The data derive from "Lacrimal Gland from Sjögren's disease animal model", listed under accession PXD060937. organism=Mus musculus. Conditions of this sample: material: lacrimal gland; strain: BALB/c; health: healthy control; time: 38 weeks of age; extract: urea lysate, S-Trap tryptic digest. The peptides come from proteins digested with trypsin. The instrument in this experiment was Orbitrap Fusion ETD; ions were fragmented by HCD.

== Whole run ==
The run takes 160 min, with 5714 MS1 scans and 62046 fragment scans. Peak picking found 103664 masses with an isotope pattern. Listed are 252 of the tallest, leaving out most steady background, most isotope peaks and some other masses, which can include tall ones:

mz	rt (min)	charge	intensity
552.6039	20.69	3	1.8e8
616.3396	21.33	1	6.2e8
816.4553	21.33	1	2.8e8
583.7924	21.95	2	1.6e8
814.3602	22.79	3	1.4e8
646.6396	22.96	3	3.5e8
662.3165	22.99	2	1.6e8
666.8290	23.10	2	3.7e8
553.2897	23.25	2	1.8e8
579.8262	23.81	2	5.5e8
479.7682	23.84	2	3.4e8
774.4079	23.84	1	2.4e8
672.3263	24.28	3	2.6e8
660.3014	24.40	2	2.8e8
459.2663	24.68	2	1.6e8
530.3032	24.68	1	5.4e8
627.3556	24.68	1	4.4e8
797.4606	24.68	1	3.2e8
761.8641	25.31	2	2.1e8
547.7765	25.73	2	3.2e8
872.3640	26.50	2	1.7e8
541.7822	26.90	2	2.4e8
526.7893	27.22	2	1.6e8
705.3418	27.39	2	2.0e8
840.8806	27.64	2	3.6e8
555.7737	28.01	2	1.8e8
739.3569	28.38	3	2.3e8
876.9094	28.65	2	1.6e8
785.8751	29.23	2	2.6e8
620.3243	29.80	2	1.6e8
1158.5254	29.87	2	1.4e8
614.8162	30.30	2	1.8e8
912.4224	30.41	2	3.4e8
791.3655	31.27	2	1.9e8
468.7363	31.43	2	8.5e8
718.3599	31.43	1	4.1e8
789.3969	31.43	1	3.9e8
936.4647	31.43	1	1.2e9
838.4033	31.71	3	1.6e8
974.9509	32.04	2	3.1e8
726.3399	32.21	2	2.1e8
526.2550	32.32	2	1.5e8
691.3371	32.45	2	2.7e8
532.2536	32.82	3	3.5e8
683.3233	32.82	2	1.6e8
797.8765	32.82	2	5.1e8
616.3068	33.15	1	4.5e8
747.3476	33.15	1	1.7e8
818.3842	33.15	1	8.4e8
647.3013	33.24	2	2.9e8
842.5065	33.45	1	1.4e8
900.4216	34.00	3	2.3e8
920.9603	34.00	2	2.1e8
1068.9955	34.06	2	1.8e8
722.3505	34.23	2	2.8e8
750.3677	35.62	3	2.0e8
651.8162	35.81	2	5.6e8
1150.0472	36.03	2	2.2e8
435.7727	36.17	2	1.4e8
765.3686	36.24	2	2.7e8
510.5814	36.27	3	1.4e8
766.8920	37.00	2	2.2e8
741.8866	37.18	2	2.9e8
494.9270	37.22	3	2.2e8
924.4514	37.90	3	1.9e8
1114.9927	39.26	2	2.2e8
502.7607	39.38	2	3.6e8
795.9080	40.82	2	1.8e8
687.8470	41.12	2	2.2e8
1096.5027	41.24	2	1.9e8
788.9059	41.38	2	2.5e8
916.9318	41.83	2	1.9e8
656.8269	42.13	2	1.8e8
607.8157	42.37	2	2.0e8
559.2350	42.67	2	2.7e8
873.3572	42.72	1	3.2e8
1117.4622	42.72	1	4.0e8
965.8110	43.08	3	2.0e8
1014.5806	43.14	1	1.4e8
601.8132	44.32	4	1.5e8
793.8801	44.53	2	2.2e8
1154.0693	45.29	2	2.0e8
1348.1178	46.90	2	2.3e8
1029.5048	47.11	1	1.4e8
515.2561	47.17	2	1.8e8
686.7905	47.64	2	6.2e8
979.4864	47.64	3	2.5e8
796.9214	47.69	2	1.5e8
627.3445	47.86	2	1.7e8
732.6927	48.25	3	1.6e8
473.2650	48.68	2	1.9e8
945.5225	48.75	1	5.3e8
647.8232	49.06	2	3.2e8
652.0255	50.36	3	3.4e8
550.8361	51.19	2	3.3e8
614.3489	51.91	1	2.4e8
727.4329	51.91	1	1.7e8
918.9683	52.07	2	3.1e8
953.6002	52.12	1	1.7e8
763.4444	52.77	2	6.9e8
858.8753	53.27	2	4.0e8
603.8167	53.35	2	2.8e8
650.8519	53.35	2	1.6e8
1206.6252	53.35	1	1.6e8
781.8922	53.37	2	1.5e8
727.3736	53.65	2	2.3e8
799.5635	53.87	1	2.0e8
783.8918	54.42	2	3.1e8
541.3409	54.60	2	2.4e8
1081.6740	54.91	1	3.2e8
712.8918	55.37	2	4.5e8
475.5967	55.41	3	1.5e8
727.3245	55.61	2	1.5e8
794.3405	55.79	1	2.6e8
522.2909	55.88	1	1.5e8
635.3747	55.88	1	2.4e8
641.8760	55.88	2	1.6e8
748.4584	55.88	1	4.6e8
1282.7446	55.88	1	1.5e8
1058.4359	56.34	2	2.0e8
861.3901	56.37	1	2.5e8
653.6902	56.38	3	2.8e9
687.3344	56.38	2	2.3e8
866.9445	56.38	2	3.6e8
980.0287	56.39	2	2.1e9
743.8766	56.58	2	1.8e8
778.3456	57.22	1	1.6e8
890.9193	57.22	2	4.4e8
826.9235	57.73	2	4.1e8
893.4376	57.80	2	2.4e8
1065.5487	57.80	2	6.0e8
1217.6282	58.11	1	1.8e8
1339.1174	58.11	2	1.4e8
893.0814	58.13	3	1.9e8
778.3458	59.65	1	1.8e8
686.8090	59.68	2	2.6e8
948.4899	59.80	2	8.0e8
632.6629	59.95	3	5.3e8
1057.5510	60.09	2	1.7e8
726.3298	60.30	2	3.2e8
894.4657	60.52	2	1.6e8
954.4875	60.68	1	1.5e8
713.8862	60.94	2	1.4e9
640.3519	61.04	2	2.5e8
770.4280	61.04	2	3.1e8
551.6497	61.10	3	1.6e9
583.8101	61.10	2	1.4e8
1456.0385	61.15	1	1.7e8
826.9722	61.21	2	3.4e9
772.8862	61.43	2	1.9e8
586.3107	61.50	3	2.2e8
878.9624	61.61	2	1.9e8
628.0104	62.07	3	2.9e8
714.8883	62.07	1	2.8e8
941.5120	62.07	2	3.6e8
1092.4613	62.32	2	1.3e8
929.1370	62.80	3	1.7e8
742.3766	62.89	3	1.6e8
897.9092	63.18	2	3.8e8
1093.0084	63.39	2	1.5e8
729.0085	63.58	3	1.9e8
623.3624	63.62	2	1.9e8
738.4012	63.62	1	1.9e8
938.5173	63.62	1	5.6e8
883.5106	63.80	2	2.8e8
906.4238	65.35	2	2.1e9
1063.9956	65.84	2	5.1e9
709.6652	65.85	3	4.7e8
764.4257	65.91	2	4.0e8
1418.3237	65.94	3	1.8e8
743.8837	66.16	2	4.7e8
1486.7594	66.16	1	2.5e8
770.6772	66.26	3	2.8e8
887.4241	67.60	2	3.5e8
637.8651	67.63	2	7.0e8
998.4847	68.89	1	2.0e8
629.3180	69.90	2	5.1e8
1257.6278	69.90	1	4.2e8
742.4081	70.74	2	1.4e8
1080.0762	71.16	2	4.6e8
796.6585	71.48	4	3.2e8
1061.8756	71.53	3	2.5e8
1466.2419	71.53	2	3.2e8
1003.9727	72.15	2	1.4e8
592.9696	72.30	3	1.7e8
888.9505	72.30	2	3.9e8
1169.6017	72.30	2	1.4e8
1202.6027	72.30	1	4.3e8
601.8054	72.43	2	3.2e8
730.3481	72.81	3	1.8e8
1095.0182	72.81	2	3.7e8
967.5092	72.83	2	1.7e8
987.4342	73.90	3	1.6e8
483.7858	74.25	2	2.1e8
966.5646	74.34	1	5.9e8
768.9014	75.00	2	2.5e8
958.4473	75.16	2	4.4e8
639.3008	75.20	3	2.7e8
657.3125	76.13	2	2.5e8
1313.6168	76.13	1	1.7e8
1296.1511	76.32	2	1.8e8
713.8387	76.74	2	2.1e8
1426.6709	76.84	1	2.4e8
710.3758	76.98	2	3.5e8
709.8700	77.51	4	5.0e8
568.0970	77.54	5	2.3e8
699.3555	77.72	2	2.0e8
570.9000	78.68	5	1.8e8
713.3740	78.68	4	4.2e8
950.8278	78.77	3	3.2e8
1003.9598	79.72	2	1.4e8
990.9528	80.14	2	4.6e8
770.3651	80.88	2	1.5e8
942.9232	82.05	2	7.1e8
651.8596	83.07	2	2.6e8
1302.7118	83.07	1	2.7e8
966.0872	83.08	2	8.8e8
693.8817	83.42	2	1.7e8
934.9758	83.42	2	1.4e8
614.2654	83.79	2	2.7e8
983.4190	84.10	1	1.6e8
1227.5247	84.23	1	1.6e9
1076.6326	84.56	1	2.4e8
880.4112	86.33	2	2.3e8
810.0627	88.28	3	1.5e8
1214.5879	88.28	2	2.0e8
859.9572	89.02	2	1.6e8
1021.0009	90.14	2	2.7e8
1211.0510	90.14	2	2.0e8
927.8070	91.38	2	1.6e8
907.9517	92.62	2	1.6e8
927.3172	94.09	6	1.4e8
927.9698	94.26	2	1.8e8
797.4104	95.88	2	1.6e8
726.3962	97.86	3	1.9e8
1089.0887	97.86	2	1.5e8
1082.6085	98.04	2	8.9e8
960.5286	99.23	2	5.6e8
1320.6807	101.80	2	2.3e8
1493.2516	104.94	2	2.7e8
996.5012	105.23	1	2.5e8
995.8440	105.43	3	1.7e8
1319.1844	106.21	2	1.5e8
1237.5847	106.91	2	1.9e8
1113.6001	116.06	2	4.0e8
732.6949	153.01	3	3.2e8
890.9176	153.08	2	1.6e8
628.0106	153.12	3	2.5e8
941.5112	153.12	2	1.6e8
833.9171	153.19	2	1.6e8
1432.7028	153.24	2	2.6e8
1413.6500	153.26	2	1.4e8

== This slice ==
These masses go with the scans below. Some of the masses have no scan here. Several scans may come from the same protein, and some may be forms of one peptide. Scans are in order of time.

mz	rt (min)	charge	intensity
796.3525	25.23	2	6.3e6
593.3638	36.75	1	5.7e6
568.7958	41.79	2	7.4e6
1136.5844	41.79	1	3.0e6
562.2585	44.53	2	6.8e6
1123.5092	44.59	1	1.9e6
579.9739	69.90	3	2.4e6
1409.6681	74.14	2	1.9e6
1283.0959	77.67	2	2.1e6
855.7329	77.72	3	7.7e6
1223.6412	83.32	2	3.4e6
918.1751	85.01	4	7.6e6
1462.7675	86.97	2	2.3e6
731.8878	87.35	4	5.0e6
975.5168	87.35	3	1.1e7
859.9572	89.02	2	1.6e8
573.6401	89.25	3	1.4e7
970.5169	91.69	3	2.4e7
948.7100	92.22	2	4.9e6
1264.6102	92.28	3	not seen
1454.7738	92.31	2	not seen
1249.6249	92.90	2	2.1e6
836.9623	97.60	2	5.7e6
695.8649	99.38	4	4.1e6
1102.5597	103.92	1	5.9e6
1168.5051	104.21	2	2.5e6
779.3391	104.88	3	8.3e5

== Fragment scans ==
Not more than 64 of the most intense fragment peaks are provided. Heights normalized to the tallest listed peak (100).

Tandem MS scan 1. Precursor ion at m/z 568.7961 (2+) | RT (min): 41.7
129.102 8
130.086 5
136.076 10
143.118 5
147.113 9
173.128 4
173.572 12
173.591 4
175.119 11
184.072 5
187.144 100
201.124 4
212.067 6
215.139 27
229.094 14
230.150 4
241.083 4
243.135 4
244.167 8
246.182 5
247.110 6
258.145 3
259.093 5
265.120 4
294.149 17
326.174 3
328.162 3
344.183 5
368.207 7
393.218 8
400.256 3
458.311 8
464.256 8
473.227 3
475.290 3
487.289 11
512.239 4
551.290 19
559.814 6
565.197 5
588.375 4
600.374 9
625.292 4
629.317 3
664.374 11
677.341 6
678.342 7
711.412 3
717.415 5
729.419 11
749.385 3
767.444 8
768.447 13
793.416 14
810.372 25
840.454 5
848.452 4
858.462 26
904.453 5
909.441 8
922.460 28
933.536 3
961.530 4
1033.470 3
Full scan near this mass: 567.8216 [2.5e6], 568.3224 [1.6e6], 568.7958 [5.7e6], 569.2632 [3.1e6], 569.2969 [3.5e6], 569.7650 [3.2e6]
First choice: TLEELSAVM[Oxidation]K
ID confidence: 99%
Protein: Lactoperoxidase (Lpo, Q5SW46)
Assignments:
129.102 y1-H2O
130.086 y1-NH3
147.113 y1
173.128 int. LS-CO
187.144 a2
201.124 int. LS
215.139 b2
230.150 y2-CH4SO
241.083 int. EE-H2O
243.135 int. LE
247.110 int. VM[Oxidation]
258.145 int. SAV
259.093 int. EE
294.149 y2
326.174 b3-H2O
344.183 b3
393.218 y3
400.256 y4-CH4SO
464.256 y4
473.227 b4
487.289 y5-CH4SO
551.290 y5
600.374 y6-CH4SO
664.374 y6
729.419 y7-CH4SO
793.416 y7
858.462 y8-CH4SO
904.453 y8-H2O
922.460 y8
Likely co-fragmented peptide: NNVGQC[Methylthio]MVVK/2 at m/z 569.26, with b2 229.094, y2 246.182, b3 328.162, y5 625.292, y7 810.372, y8 909.441

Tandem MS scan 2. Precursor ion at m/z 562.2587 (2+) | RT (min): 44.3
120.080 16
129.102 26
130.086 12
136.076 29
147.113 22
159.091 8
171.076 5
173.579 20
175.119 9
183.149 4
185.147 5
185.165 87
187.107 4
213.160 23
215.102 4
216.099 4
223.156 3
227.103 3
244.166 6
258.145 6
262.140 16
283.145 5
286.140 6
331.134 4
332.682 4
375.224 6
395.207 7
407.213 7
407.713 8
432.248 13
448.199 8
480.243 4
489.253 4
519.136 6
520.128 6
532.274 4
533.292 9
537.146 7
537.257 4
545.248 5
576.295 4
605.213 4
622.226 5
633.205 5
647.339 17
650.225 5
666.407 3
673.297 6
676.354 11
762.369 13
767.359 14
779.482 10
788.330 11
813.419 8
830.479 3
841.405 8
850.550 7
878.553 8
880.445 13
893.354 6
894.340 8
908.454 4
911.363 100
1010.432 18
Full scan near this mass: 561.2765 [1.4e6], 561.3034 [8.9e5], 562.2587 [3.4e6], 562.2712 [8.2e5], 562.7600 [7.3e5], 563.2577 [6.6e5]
First choice: LVC[Methylthio]DNTGIDK
ID confidence: 99%
Protein: Lactoperoxidase (Lpo, Q5SW46)
Assignments:
129.102 y1-H2O
130.086 y1-NH3
147.113 y1
185.165 a2
213.160 b2
216.099 int. NT
258.145 y5-H2O^2
262.140 y2
286.140 int. GID
375.224 y3
432.248 y4
533.292 y5
647.339 y6
762.369 y7
893.354 y8-H2O
894.340 y8-NH3
911.363 y8
1010.432 y9

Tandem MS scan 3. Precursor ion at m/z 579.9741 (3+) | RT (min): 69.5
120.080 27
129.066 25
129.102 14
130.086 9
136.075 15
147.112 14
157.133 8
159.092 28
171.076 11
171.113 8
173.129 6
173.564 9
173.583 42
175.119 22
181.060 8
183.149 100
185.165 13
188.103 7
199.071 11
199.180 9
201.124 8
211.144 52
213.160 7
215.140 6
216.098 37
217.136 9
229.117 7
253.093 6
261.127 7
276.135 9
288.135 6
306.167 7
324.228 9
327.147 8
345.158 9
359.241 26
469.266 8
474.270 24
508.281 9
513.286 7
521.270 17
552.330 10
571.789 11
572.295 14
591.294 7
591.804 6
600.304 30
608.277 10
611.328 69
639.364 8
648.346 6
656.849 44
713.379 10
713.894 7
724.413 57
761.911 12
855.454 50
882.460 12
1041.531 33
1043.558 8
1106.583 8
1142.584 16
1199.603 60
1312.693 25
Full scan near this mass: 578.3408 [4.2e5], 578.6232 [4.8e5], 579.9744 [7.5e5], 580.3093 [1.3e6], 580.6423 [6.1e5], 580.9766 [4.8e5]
First choice: no reliable match

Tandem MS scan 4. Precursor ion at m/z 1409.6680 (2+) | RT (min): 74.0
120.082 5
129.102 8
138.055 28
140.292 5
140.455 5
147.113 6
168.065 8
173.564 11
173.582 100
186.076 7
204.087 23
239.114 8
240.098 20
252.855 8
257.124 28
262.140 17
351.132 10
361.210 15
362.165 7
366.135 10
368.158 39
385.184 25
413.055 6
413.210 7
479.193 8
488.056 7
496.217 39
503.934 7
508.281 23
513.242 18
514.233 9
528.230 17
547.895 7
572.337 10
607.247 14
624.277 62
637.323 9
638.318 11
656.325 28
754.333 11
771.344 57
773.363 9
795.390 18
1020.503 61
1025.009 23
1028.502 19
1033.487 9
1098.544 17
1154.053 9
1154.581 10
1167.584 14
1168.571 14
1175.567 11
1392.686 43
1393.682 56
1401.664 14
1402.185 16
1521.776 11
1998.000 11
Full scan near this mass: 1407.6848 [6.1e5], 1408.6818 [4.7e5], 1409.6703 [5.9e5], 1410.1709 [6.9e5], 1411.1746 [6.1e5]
First choice: [Gln->pyro-Glu]-QQQQQFPSLDDKPQFPGASAEFVDK
ID confidence: 99%
Protein: 2-oxoisovalerate dehydrogenase subunit alpha, mitochondrial (Bckdha, P50136)
Assignments:
120.082 immonium F
129.102 y1-H2O
147.113 y1
240.098 b2
257.124 int. QQ
262.140 y2
351.132 b3-NH3
361.210 y3
368.158 b3
385.184 int. QQQ
479.193 b4-NH3
496.217 b4
508.281 y4
513.242 int. QQQQ
528.230 int. PSLDD
607.247 b5-NH3
624.277 b5
637.323 y5
656.325 int. PSLDDK
771.344 b6
795.390 y7
1020.503 y10
1167.584 y11
1392.686 y13
1393.682 y13 iso1

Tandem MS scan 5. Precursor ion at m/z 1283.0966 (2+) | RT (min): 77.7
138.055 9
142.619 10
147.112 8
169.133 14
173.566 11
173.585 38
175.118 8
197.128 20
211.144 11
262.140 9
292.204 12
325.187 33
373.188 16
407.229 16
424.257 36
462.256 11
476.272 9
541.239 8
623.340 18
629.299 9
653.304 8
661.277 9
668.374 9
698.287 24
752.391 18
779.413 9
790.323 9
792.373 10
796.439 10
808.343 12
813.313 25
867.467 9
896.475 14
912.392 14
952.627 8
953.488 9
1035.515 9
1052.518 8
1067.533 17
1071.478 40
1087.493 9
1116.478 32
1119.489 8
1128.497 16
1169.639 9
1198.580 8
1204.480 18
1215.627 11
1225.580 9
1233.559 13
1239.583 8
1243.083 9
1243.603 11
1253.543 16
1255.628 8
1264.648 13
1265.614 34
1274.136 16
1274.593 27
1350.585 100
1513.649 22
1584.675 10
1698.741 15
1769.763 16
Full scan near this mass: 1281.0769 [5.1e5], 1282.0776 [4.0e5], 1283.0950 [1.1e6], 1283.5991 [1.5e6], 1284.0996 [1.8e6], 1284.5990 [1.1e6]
First choice: VPLNPFQANAYPHGFVDC[Methylthio]SSIDK
ID confidence: 99%
Protein: Lactoperoxidase (Lpo, Q5SW46)
Assignments:
147.112 y1
169.133 a2
197.128 b2
211.144 int. PL
262.140 y2
292.204 b3-H2O
325.187 int. PLN
373.188 int. PFQ
407.229 b4-NH3
424.257 b4
462.256 y4
653.304 int. PHGFVD
668.374 b6
698.287 y6
779.413 b7-NH3
796.439 b7
813.313 y7
867.467 b8
912.392 y8
1035.515 b10-NH3
1071.478 y19^2
1087.493 b20-NH3^2
1116.478 y10
1119.489 y20-H2O^2
1128.497 y20^2
1198.580 b11-NH3
1215.627 b11
1233.559 y22^2
1253.543 y11
1274.593 precursor-NH3^2
1350.585 y12
1513.649 y13
1584.675 y14
1698.741 y15
1769.763 y16

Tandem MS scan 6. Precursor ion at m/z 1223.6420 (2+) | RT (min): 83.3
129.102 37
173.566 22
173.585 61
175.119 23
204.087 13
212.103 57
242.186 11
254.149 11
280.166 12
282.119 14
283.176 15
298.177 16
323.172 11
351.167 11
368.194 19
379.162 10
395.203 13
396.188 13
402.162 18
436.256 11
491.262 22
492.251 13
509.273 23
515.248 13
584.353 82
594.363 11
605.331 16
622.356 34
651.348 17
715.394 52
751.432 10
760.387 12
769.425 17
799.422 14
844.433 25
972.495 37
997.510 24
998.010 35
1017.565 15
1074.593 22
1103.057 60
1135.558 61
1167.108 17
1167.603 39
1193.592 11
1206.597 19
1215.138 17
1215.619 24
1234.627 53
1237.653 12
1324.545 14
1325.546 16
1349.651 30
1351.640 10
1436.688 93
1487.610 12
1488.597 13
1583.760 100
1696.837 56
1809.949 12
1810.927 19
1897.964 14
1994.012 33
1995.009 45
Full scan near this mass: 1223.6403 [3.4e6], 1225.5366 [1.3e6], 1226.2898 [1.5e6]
First choice: LKPNPSLLFSDVYQEMPAQLR
ID confidence: 99%
Protein: 2-oxoisovalerate dehydrogenase subunit alpha, mitochondrial (Bckdha, P50136)
Assignments:
175.119 y1
212.103 int. PN
242.186 b2
280.166 int. PSL-H2O
298.177 int. PSL
396.188 int. PNPS
436.256 b4-NH3
509.273 int. PNPSL
584.353 y5
622.356 int. PNPSLL
715.394 y6
844.433 y7
972.495 y8
997.510 y17^2
998.010 y17^2 iso1
1103.057 y19^2
1135.558 y9
1167.108 y20^2
1167.603 y20^2 iso1
1215.138 precursor-NH3^2
1234.627 y10
1349.651 y11
1436.688 y12
1583.760 y13
1696.837 y14
1994.012 y17
1995.009 y17 iso1

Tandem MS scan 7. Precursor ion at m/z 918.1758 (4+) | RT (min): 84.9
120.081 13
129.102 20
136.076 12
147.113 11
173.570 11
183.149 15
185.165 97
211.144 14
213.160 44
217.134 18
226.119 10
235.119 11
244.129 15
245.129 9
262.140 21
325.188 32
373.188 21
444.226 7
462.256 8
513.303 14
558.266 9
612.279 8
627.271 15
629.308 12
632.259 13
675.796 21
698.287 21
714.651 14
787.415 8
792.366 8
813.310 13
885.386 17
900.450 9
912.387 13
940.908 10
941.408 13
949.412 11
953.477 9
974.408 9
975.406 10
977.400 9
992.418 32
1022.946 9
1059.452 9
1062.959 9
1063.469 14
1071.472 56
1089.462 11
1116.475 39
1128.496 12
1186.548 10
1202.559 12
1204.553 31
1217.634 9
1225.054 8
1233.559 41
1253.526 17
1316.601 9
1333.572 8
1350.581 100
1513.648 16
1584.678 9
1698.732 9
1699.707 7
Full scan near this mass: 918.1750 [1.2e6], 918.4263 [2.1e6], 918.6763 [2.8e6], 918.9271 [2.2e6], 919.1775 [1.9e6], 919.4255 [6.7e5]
Compared with scan 5, this peptide measures about 1104.50 Da heavier. Recurring here: that scan's y11, y12, y13, y14, y15, y19^2, y20^2 and y22^2.
First choice: LVC[Methylthio]DNTGIDKVPLNPFQANAYPHGFVDC[Methylthio]SSIDK
ID confidence: 99%
Protein: Lactoperoxidase (Lpo, Q5SW46)
Assignments:
120.081 immonium F
129.102 y1-H2O
136.076 immonium Y
147.113 y1
183.149 int. PL-CO
185.165 a2
211.144 int. PL
213.160 b2
217.134 int. PF-CO
235.119 int. PH
244.129 y2-H2O
245.129 int. PF
262.140 y2
325.188 int. PLN
373.188 int. PFQ
444.226 int. PFQA
462.256 y4
558.266 int. PFQAN
627.271 y11^2
629.308 int. PFQANA
675.796 y12^2
698.287 y6
714.651 y19^3
813.310 y7
885.386 y16^2
912.387 y8
940.908 y17-NH3^2
941.408 y17-NH3^2 iso1
949.412 y17^2
977.400 b9
1022.946 y18^2
1059.452 y9
1062.959 y19-NH3^2
1063.469 y19-NH3^2 iso1
1071.472 y19^2
1116.475 y10
1128.496 y20^2
1186.548 b11-H2O
1204.553 b11
1225.054 y22-NH3^2
1233.559 y22^2
1253.526 y11
1333.572 y12-NH3
1350.581 y12
1513.648 y13
1584.678 y14
1698.732 y15

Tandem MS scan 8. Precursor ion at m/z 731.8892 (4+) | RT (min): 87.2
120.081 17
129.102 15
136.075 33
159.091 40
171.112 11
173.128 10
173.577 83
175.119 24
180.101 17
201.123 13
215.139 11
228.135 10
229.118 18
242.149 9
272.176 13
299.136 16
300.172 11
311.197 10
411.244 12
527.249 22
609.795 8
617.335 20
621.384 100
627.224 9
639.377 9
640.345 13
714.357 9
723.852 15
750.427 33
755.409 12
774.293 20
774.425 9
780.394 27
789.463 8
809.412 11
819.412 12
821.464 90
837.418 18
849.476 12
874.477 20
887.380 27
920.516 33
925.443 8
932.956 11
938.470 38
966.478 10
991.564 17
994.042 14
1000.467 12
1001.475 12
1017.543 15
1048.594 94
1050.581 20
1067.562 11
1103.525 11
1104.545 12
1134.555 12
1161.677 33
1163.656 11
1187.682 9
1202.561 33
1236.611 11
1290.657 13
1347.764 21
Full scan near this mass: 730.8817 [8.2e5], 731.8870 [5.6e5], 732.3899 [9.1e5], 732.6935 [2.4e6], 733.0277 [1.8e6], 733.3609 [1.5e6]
First choice: KLM[Oxidation]DLYGTPSNIDIWLGAVAEPLVHR
ID confidence: 99%
Protein: Lactoperoxidase (Lpo, Q5SW46)
Assignments:
136.075 immonium Y
159.091 immonium W
171.112 int. LG
175.119 y1
201.123 int. DL-CO
228.135 int. NI
229.118 int. DL
242.149 int. LGA
272.176 int. IW-CO
299.136 int. PSN
300.172 int. IW
311.197 y5^2
411.244 y3
527.249 int. PSNID
609.795 b11-H2O^2
617.335 b5
621.384 y5
723.852 b13-H2O^2
750.427 y6
780.394 b6
819.412 b7-H2O
821.464 y7
837.418 b7
920.516 y8
938.470 b8
991.564 y9
994.042 y18^2
1048.594 y10
1104.545 b10-H2O
1161.677 y11
1236.611 b11
1347.764 y12

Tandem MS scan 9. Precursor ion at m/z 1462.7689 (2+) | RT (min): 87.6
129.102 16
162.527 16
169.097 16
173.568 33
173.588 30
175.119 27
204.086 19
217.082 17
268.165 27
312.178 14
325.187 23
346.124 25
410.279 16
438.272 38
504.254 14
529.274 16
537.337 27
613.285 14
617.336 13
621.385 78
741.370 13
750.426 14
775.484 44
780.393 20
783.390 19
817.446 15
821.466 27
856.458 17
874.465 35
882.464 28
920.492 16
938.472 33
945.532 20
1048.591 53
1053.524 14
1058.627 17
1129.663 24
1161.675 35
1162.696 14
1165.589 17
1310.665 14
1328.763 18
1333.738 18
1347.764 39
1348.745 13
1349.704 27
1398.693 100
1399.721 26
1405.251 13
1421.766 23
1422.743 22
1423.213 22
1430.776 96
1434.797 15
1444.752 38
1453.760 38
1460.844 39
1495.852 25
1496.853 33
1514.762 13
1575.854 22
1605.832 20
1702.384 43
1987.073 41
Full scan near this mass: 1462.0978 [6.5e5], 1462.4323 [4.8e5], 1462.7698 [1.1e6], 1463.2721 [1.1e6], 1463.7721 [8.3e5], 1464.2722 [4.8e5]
The same neutral mass as scan 8, at another charge and at about the same time. The peaks in common include scan 8's b8, y1, y5, y6, y7, y10, y11 and y12.
First choice: KLM[Oxidation]DLYGTPSNIDIWLGAVAEPLVHR
ID confidence: 99%
Protein: Lactoperoxidase (Lpo, Q5SW46)
Assignments:
175.119 y1
312.178 y2
504.254 b4
617.336 b5
621.385 y5
750.426 y6
780.393 b6
821.466 y7
874.465 b8-CH4SO
938.472 b8
945.532 y17^2
1048.591 y10
1161.675 y11
1347.764 y12
1430.776 precursor-CH4SO^2
1453.760 precursor-H2O^2
1460.844 y13
1575.854 y14
1987.073 y18

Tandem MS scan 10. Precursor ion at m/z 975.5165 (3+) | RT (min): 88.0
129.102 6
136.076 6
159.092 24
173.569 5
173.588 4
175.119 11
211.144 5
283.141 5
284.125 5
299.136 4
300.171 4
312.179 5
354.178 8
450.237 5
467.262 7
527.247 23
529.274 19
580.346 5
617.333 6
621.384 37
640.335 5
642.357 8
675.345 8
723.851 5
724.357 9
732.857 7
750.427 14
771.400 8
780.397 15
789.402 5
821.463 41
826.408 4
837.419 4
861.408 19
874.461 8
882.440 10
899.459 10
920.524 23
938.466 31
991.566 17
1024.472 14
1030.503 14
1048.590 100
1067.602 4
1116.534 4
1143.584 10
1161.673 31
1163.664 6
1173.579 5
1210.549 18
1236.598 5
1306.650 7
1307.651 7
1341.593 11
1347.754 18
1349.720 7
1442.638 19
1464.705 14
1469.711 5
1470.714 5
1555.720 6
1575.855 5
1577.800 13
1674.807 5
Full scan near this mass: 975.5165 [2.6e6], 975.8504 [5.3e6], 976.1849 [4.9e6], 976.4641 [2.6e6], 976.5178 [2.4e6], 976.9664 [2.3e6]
Same neutral mass as scan 8, at another charge. Shared peaks include scan 8's y5, y6, y7, y8, y9, y10, y11 and y12.
First choice: KLM[Oxidation]DLYGTPSNIDIWLGAVAEPLVHR
ID confidence: 99%
Protein: Lactoperoxidase (Lpo, Q5SW46)
Assignments:
136.076 immonium Y
159.092 immonium W
175.119 y1
211.144 int. PL
299.136 int. PSN
300.171 int. IW
312.179 y2
527.247 int. PSNID
617.333 b5
621.384 y5
640.335 int. PSNIDI
675.345 b12^2
723.851 b13-H2O^2
724.357 b13-H2O^2 iso1
732.857 b13^2
750.427 y6
780.397 b6
789.402 b14^2
821.463 y7
837.419 b7
882.440 b15^2
920.524 y8
938.466 b8
991.566 y9
1048.590 y10
1143.584 b21-H2O^2
1161.673 y11
1236.598 b11
1347.754 y12
1464.705 b13
1575.855 y14
1577.800 b14
Likely co-fragmented peptide: GPELLTM[Oxidation]WFGESEANVR/2 at m/z 976.46, with b3 284.125, y8 861.408, y11 1341.593, y12 1442.638, y13 1555.720

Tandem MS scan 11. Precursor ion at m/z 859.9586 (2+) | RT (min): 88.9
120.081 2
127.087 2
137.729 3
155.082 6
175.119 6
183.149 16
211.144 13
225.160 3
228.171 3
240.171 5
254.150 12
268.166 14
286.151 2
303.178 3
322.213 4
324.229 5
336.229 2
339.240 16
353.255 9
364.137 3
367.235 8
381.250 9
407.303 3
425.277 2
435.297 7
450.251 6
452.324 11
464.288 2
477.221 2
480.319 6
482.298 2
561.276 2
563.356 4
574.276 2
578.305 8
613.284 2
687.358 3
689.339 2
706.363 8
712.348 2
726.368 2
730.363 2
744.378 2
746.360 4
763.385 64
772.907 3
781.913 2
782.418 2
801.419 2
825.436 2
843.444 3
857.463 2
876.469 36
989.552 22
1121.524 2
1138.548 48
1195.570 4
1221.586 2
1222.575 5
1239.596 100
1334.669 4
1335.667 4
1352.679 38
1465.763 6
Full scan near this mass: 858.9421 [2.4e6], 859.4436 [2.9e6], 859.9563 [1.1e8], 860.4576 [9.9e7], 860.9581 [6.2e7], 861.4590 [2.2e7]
First choice: VGPLLTC[Methylthio]LLGQQFQR
ID confidence: 99%
Protein: Lactoperoxidase (Lpo, Q5SW46)
Assignments:
120.081 immonium F
127.087 int. GP-CO
155.082 int. GP
175.119 y1
183.149 int. PL-CO
211.144 int. PL
254.150 b3
268.166 int. GPL
286.151 y2-NH3
303.178 y2
324.229 int. PLL
339.240 a4
364.137 int. LTC[Methylthio]
367.235 b4
381.250 int. GPLL
425.277 int. PLLT
450.251 y3
452.324 a5
477.221 int. LLTC[Methylthio]
480.319 b5
561.276 y4-NH3
563.356 b6-H2O
574.276 int. PLLTC[Methylthio]
578.305 y4
687.358 int. PLLTC[Methylthio]L
689.339 y5-NH3
706.363 y5
712.348 b7-H2O
730.363 b7
746.360 y6-NH3
763.385 y6
772.907 y13-H2O^2
781.913 y13^2
782.418 y13^2 iso1
801.419 y14-H2O^2
825.436 b8-H2O
843.444 b8
876.469 y7
989.552 y8
1121.524 y9-NH3
1138.548 y9
1221.586 y10-H2O
1222.575 y10-NH3
1239.596 y10
1334.669 y11-H2O
1335.667 y11-H2O iso1
1352.679 y11
1465.763 y12

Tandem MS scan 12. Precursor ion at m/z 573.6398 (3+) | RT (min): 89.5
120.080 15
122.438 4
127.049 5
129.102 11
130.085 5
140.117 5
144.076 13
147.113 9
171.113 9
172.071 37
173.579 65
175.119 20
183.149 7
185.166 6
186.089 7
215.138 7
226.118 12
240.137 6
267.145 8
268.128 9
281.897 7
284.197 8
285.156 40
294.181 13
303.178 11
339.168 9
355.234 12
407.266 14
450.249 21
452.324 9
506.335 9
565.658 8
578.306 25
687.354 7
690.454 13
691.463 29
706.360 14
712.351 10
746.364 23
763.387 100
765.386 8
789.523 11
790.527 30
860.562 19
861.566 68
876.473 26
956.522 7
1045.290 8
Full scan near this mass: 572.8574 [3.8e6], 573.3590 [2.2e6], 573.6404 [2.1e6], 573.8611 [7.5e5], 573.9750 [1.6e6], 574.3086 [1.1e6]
Same neutral mass as scan 11, in a different charge state. Shared peaks include scan 11's y1, y2, y3, y4, y5, y6 and y7.
First choice: VGPLLTC[Methylthio]LLGQQFQR
ID confidence: 99%
Protein: Lactoperoxidase (Lpo, Q5SW46)
Assignments:
120.080 immonium F
129.102 a2
175.119 y1
284.197 int. LLG
303.178 y2
450.249 y3
578.306 y4
687.354 int. PLLTC[Methylthio]L
706.360 y5
712.351 b7-H2O
746.364 y6-NH3
763.387 y6
876.473 y7
956.522 b9
Likely co-fragmented peptide: NGLAVLAVLFK/2 at m/z 572.86, with y1 147.113, b2 172.071, b3 285.156, y2 294.181, y3 407.266, y4 506.335, y6 690.454, y7 789.523, y8 860.562

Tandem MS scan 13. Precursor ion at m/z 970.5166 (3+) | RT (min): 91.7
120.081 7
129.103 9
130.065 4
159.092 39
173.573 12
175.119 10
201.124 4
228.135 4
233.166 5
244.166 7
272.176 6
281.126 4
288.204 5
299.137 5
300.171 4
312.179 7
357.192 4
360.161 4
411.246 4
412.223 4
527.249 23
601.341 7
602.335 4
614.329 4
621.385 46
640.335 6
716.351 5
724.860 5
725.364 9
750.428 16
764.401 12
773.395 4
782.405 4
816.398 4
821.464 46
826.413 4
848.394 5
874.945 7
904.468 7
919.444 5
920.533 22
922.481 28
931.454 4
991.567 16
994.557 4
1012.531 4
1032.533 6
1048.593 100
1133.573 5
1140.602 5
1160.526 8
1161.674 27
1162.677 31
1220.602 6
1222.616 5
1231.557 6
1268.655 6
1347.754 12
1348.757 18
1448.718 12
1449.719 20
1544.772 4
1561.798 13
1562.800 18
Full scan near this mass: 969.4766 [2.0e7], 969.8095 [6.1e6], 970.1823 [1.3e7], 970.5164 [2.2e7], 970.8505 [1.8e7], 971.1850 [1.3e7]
First choice: KLMDLYGTPSNIDIWLGAVAEPLVHR with an M+1 precursor
ID confidence: 99%
Protein: Lactoperoxidase (Lpo, Q5SW46)
Assignments:
159.092 immonium W
175.119 y1
228.135 int. NI
272.176 int. IW-CO
281.126 int. PSN-H2O
299.137 int. PSN
300.171 int. IW
312.179 y2
357.192 int. WLG
360.161 int. LMD
411.246 y3
412.223 int. PSNI
527.249 int. PSNID
601.341 b5
621.385 y5
640.335 int. PSNIDI
716.351 b13-NH3^2
724.860 b13^2
725.364 b13^2 iso1
750.428 y6
764.401 b6
821.464 y7
904.468 b8-H2O
920.533 y8
922.481 b8
991.567 y9
1048.593 y10
1161.674 y11
1162.677 y11 iso1
1220.602 b11
1268.655 y23^2
1347.754 y12
1348.757 y12 iso1
1448.718 b13
1449.719 b13 iso1
1544.772 b14-NH3
1561.798 b14
1562.800 b14 iso1

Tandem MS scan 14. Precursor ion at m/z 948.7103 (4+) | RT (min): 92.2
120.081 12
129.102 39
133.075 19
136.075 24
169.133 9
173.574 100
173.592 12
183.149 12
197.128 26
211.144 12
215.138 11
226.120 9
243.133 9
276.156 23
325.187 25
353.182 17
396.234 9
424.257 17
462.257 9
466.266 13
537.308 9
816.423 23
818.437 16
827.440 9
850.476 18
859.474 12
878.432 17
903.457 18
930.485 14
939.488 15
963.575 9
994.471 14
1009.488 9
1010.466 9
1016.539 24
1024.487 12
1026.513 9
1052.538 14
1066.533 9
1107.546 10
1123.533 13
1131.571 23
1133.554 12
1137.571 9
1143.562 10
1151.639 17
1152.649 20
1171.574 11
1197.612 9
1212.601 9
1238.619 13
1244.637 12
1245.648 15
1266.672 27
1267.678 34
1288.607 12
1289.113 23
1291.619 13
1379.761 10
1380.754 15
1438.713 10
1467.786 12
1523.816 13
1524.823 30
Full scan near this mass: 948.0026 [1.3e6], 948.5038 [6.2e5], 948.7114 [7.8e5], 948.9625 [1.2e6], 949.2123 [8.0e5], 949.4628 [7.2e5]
First choice: VPLNPFQANAYPHGFVDC[Methylthio]SSIDKLDLSPWASVKE with an M+1 precursor
ID confidence: 90%
Protein: Lactoperoxidase (Lpo, Q5SW46)
Assignments:
120.081 immonium F
136.075 immonium Y
169.133 a2
197.128 b2
276.156 y2
325.187 int. PLN
424.257 b4
462.257 y4
816.423 y7
903.457 y8
1016.539 y9
1052.538 b10
1131.571 y10
1171.574 y21^2
1197.612 b11-H2O
1244.637 y11
1245.648 y11 iso1
1288.607 y23^2
1289.113 y23^2 iso1

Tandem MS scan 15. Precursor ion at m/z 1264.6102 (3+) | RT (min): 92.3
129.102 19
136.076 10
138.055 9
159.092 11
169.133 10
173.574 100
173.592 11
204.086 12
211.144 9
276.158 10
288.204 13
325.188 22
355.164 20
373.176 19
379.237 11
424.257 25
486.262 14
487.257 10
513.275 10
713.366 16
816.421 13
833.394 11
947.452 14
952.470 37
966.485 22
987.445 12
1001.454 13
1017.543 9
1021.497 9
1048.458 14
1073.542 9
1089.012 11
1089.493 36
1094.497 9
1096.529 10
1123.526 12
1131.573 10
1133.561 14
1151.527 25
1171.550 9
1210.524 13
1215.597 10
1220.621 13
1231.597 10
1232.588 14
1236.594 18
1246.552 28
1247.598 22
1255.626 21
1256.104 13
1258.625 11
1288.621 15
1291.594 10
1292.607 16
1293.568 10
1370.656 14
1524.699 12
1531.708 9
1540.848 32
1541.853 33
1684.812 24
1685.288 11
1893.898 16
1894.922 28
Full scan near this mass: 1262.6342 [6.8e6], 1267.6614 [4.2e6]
First choice: VPLNPFQANAYPHGFVDC[Methylthio]SSIDKLDLSPWASVKE with an M+1 precursor
ID confidence: 55%
Protein: Lactoperoxidase (Lpo, Q5SW46), if the peptide is right
Assignments:
136.076 immonium Y
159.092 immonium W
169.133 a2
276.158 y2
424.257 b4
816.421 y7
1131.573 y10
1171.550 y21^2
1215.597 b11
1258.625 precursor-NH3^3
1288.621 y23^2

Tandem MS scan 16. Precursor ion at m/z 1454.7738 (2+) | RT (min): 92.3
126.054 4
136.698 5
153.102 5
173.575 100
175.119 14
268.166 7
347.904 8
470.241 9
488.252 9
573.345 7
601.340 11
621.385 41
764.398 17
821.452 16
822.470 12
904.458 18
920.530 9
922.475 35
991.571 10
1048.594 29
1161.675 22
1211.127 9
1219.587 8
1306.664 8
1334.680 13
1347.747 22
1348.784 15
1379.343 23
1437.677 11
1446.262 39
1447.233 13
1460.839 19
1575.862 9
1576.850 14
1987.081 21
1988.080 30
Relative to scan 9, this peptide measures about 15.99 Da lighter. Recurring here: that scan's y5, y7, y10, y11, y12, y13, y14 and y18. Shifted by that mass: scan 9's b4 to 488.252, b5 to 601.340, b6 to 764.398, b8 to 922.475.
First choice: KLMDLYGTPSNIDIWLGAVAEPLVHR
ID confidence: 99%
Protein: Lactoperoxidase (Lpo, Q5SW46)
Assignments:
175.119 y1
470.241 b4-H2O
488.252 b4
573.345 a5
601.340 b5
621.385 y5
764.398 b6
821.452 y7
904.458 b8-H2O
920.530 y8
922.475 b8
991.571 y9
1048.594 y10
1161.675 y11
1211.127 y22^2
1347.747 y12
1446.262 precursor-NH3^2
1460.839 y13
1575.862 y14
1987.081 y18
1988.080 y18 iso1

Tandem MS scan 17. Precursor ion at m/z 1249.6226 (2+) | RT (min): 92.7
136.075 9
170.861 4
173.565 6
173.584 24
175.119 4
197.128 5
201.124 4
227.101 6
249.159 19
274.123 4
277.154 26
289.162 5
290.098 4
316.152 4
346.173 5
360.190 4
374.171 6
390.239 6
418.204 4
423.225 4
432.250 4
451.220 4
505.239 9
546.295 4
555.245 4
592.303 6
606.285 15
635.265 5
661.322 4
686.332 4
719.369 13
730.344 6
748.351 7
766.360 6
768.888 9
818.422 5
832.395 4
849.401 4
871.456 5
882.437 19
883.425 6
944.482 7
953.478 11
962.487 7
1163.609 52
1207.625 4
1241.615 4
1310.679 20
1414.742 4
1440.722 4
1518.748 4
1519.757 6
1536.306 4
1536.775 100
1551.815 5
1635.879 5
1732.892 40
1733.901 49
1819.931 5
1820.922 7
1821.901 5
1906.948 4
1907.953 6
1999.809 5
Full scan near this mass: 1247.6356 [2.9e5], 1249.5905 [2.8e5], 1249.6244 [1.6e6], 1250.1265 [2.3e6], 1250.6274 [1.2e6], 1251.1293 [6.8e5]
First choice: YILSDSSPVPEFPLAYLTSENR
ID confidence: 99%
Protein: Carnitine O-palmitoyltransferase 2, mitochondrial (Cpt2, P52825)
Assignments:
136.075 immonium Y
175.119 y1
197.128 int. PV
201.124 int. LS
227.101 int. PE
249.159 a2
277.154 b2
289.162 y2
290.098 int. SDS
316.152 int. LSD
374.171 int. PEF
390.239 b3
418.204 y3
423.225 int. PVPE
505.239 y4
592.303 b5
606.285 y5
661.322 b6-H2O
719.369 y6
748.351 b7-H2O
766.360 b7
768.888 y13^2
818.422 y14^2
882.437 y7
944.482 b9-H2O
953.478 y8
962.487 b9
1163.609 y10
1310.679 y11
1518.748 y13-H2O
1519.757 y13-NH3
1536.775 y13
1732.892 y15
1733.901 y15 iso1
1819.931 y16
1820.922 y16 iso1
1906.948 y17
1907.953 y17 iso1

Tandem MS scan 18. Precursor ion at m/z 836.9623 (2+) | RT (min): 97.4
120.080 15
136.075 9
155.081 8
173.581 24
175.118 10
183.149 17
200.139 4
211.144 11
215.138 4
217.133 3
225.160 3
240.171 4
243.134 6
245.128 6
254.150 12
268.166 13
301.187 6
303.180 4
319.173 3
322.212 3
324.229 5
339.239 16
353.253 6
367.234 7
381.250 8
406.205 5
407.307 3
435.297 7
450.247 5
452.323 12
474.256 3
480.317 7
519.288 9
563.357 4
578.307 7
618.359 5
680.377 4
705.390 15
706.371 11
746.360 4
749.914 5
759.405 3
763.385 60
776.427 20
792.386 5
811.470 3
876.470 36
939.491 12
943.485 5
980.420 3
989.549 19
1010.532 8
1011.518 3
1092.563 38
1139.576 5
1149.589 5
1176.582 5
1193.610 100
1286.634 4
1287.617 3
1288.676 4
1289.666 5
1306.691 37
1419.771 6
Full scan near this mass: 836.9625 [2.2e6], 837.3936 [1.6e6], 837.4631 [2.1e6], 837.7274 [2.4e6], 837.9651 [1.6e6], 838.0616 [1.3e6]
Against scan 12, the neutral mass is about 45.99 Da lighter. Recurring here: scan 12's y1, y2, y3, y4, y5, y6 and y7.
First choice: VGPLLTCLLGQQFQR
ID confidence: 99%
Protein: Lactoperoxidase (Lpo, Q5SW46)
Assignments:
120.080 immonium F
155.081 int. GP
175.118 y1
183.149 int. PL-CO
211.144 int. PL
215.138 int. LT
254.150 b3
268.166 int. GPL
303.180 y2
324.229 int. PLL
339.239 a4
367.234 b4
381.250 int. GPLL
450.247 y3
452.323 a5
480.317 b5
563.357 b6-H2O
578.307 y4
706.371 y5
746.360 y6-NH3
749.914 y13-H2O^2
763.385 y6
876.470 y7
989.549 y8
1092.563 y9
1176.582 y10-NH3
1193.610 y10
1288.676 y11-H2O
1289.666 y11-NH3
1306.691 y11
1419.771 y12

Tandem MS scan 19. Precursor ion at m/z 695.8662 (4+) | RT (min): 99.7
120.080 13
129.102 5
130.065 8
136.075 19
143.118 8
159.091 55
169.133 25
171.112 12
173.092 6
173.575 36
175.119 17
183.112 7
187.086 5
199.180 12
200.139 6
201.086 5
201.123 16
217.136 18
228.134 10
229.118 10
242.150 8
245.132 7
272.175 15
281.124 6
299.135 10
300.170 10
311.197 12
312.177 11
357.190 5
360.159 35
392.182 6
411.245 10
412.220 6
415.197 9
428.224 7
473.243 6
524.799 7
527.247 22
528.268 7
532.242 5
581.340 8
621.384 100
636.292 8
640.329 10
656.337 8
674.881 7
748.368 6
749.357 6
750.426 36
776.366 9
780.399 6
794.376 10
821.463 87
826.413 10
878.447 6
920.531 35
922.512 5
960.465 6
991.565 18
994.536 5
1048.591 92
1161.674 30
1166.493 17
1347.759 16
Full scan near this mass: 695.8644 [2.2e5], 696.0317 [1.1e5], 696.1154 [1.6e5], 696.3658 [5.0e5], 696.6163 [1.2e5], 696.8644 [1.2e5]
Compared with scan 16, this peptide measures about 128.10 Da lighter. Shared peaks include scan 16's y1, y5, y7, y8, y9, y10, y11 and y12. Shifted by that mass: scan 16's b4 to 360.159 (b3 here), b5 to 473.243 (b4 here), b8 to 794.376 (b7 here).
First choice: LMDLYGTPSNIDIWLGAVAEPLVHR
ID confidence: 99%
Protein: Lactoperoxidase (Lpo, Q5SW46)
Assignments:
136.075 immonium Y
143.118 int. LG-CO
159.091 immonium W
171.112 int. LG
173.092 int. AE-CO
175.119 y1
200.139 int. NI-CO
201.086 int. AE
201.123 int. DL-CO
217.136 a2
228.134 int. NI
229.118 int. DL
242.150 int. LGA
245.132 b2
272.175 int. IW-CO
281.124 int. PSN-H2O
299.135 int. PSN
300.170 int. IW
311.197 y5^2
312.177 y2
357.190 int. WLG
360.159 b3
392.182 int. DLY
411.245 y3
412.220 int. PSNI
415.197 int. DIW
473.243 b4
524.799 y10^2
527.247 int. PSNID
581.340 y11^2
621.384 y5
640.329 int. PSNIDI
750.426 y6
776.366 b7-H2O
794.376 b7
821.463 y7
920.531 y8
991.565 y9
1048.591 y10
1161.674 y11
1347.759 y12

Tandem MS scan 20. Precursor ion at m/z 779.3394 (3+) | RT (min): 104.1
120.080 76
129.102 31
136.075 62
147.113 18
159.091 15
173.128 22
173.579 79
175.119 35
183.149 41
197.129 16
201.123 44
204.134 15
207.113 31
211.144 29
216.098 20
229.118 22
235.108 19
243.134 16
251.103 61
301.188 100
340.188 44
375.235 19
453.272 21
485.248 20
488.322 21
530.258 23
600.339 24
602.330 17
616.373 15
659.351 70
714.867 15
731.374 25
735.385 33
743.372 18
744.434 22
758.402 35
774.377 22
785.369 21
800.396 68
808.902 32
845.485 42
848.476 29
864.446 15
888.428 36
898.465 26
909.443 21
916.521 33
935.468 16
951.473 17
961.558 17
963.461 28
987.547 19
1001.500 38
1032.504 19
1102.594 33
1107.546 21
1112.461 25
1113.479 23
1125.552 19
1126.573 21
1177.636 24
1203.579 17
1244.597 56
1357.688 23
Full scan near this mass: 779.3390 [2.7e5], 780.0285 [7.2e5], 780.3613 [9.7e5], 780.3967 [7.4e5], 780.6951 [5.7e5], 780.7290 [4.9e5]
First choice: DYPLELFMSQC[Methylthio]YGNVNDPGK
ID confidence: 90%
Protein: 2-oxoisovalerate dehydrogenase subunit alpha, mitochondrial (Bckdha, P50136)
Assignments:
120.080 immonium F
129.102 y1-H2O
136.075 immonium Y
147.113 y1
204.134 y2
251.103 a2
301.188 y3
340.188 int. PLE
453.272 int. PLEL
530.258 y5
600.339 int. PLELF
731.374 b6
743.372 y7
800.396 y8
963.461 y9
1112.461 y10
Likely co-fragmented peptide: LSSC[Methylthio]DGLTSAINELNHC[Methylthio]LSLR/3 at m/z 780.03, with y1 175.119, b2 201.123, y3 375.235, y4 488.322, y6 774.377, y7 888.428, y8 1001.500, y10 1244.597

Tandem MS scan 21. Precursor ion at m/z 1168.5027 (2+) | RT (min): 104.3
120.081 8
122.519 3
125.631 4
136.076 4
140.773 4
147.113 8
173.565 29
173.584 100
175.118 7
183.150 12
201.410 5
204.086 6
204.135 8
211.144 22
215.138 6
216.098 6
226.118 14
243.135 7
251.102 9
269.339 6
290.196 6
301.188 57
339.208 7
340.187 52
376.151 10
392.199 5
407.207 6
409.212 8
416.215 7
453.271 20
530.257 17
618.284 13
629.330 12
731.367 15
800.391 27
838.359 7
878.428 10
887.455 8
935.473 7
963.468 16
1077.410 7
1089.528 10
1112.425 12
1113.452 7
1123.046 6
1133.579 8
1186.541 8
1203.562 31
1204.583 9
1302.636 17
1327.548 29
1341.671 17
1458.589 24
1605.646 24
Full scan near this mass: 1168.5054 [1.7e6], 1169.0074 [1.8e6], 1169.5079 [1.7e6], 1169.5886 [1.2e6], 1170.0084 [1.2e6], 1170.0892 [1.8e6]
Same neutral mass as scan 20, at another charge and at about the same time. The peaks in common include scan 20's b6, y1, y2, y3, y5, y8 and y9.
First choice: DYPLELFMSQC[Methylthio]YGNVNDPGK
ID confidence: 99%
Protein: 2-oxoisovalerate dehydrogenase subunit alpha, mitochondrial (Bckdha, P50136)
Assignments:
120.081 immonium F
136.076 immonium Y
147.113 y1
204.135 y2
251.102 a2
301.188 y3
340.187 int. PLE
376.151 b3
392.199 int. LFM
416.215 y4
453.271 int. PLEL
530.257 y5
618.284 b5
629.330 y6
731.367 b6
800.391 y8
878.428 b7
963.468 y9
1327.548 y12
1458.589 y13
1605.646 y14

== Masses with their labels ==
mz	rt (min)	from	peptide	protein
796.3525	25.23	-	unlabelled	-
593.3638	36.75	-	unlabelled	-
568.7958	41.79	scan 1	TLEELSAVM[Oxidation]K	Lpo
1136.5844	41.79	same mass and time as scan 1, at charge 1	TLEELSAVM[Oxidation]K	Lpo
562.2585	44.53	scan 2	LVC[Methylthio]DNTGIDK	Lpo
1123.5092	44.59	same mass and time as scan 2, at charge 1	LVC[Methylthio]DNTGIDK	Lpo
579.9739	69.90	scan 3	unlabelled	-
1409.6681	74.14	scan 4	[Gln->pyro-Glu]-QQQQQFPSLDDKPQFPGASAEFVDK	Bckdha
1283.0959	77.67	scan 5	VPLNPFQANAYPHGFVDC[Methylthio]SSIDK	Lpo
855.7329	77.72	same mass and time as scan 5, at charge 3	VPLNPFQANAYPHGFVDC[Methylthio]SSIDK	Lpo
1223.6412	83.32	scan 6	LKPNPSLLFSDVYQEMPAQLR	Bckdha
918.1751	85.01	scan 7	LVC[Methylthio]DNTGIDKVPLNPFQANAYPHGFVDC[Methylthio]SSIDK	Lpo
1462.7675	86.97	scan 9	KLM[Oxidation]DLYGTPSNIDIWLGAVAEPLVHR	Lpo
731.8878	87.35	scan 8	KLM[Oxidation]DLYGTPSNIDIWLGAVAEPLVHR	Lpo
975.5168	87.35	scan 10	KLM[Oxidation]DLYGTPSNIDIWLGAVAEPLVHR	Lpo
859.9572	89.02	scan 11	VGPLLTC[Methylthio]LLGQQFQR	Lpo
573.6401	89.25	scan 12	VGPLLTC[Methylthio]LLGQQFQR	Lpo
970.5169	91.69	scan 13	KLMDLYGTPSNIDIWLGAVAEPLVHR with an M+1 precursor	Lpo
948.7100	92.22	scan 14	VPLNPFQANAYPHGFVDC[Methylthio]SSIDKLDLSPWASVKE with an M+1 precursor	Lpo
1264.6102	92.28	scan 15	VPLNPFQANAYPHGFVDC[Methylthio]SSIDKLDLSPWASVKE with an M+1 precursor (uncertain)	Lpo, if the peptide is right
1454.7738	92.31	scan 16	KLMDLYGTPSNIDIWLGAVAEPLVHR	Lpo
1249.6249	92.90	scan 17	YILSDSSPVPEFPLAYLTSENR	Cpt2
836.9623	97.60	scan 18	VGPLLTCLLGQQFQR	Lpo
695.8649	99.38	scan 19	LMDLYGTPSNIDIWLGAVAEPLVHR	Lpo
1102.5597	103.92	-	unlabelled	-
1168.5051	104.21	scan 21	DYPLELFMSQC[Methylthio]YGNVNDPGK	Bckdha
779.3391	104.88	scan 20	DYPLELFMSQC[Methylthio]YGNVNDPGK	Bckdha

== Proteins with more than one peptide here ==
- Scans 1, 2, 5, 7, 8, 9, 10, 11, 12, 13, 14, 16, 18 and 19: 8 peptides of Lactoperoxidase (Lpo, Q5SW46). These scans cover residues 578-587, 594-619, 622-636 and 667-710 of its 710 residues. Scan 15 may belong here too.
- Scans 4, 6, 20 and 21: 3 peptides of 2-oxoisovalerate dehydrogenase subunit alpha, mitochondrial (Bckdha, P50136). These scans cover residues 37-61, 165-184 and 398-418 of its 442 residues.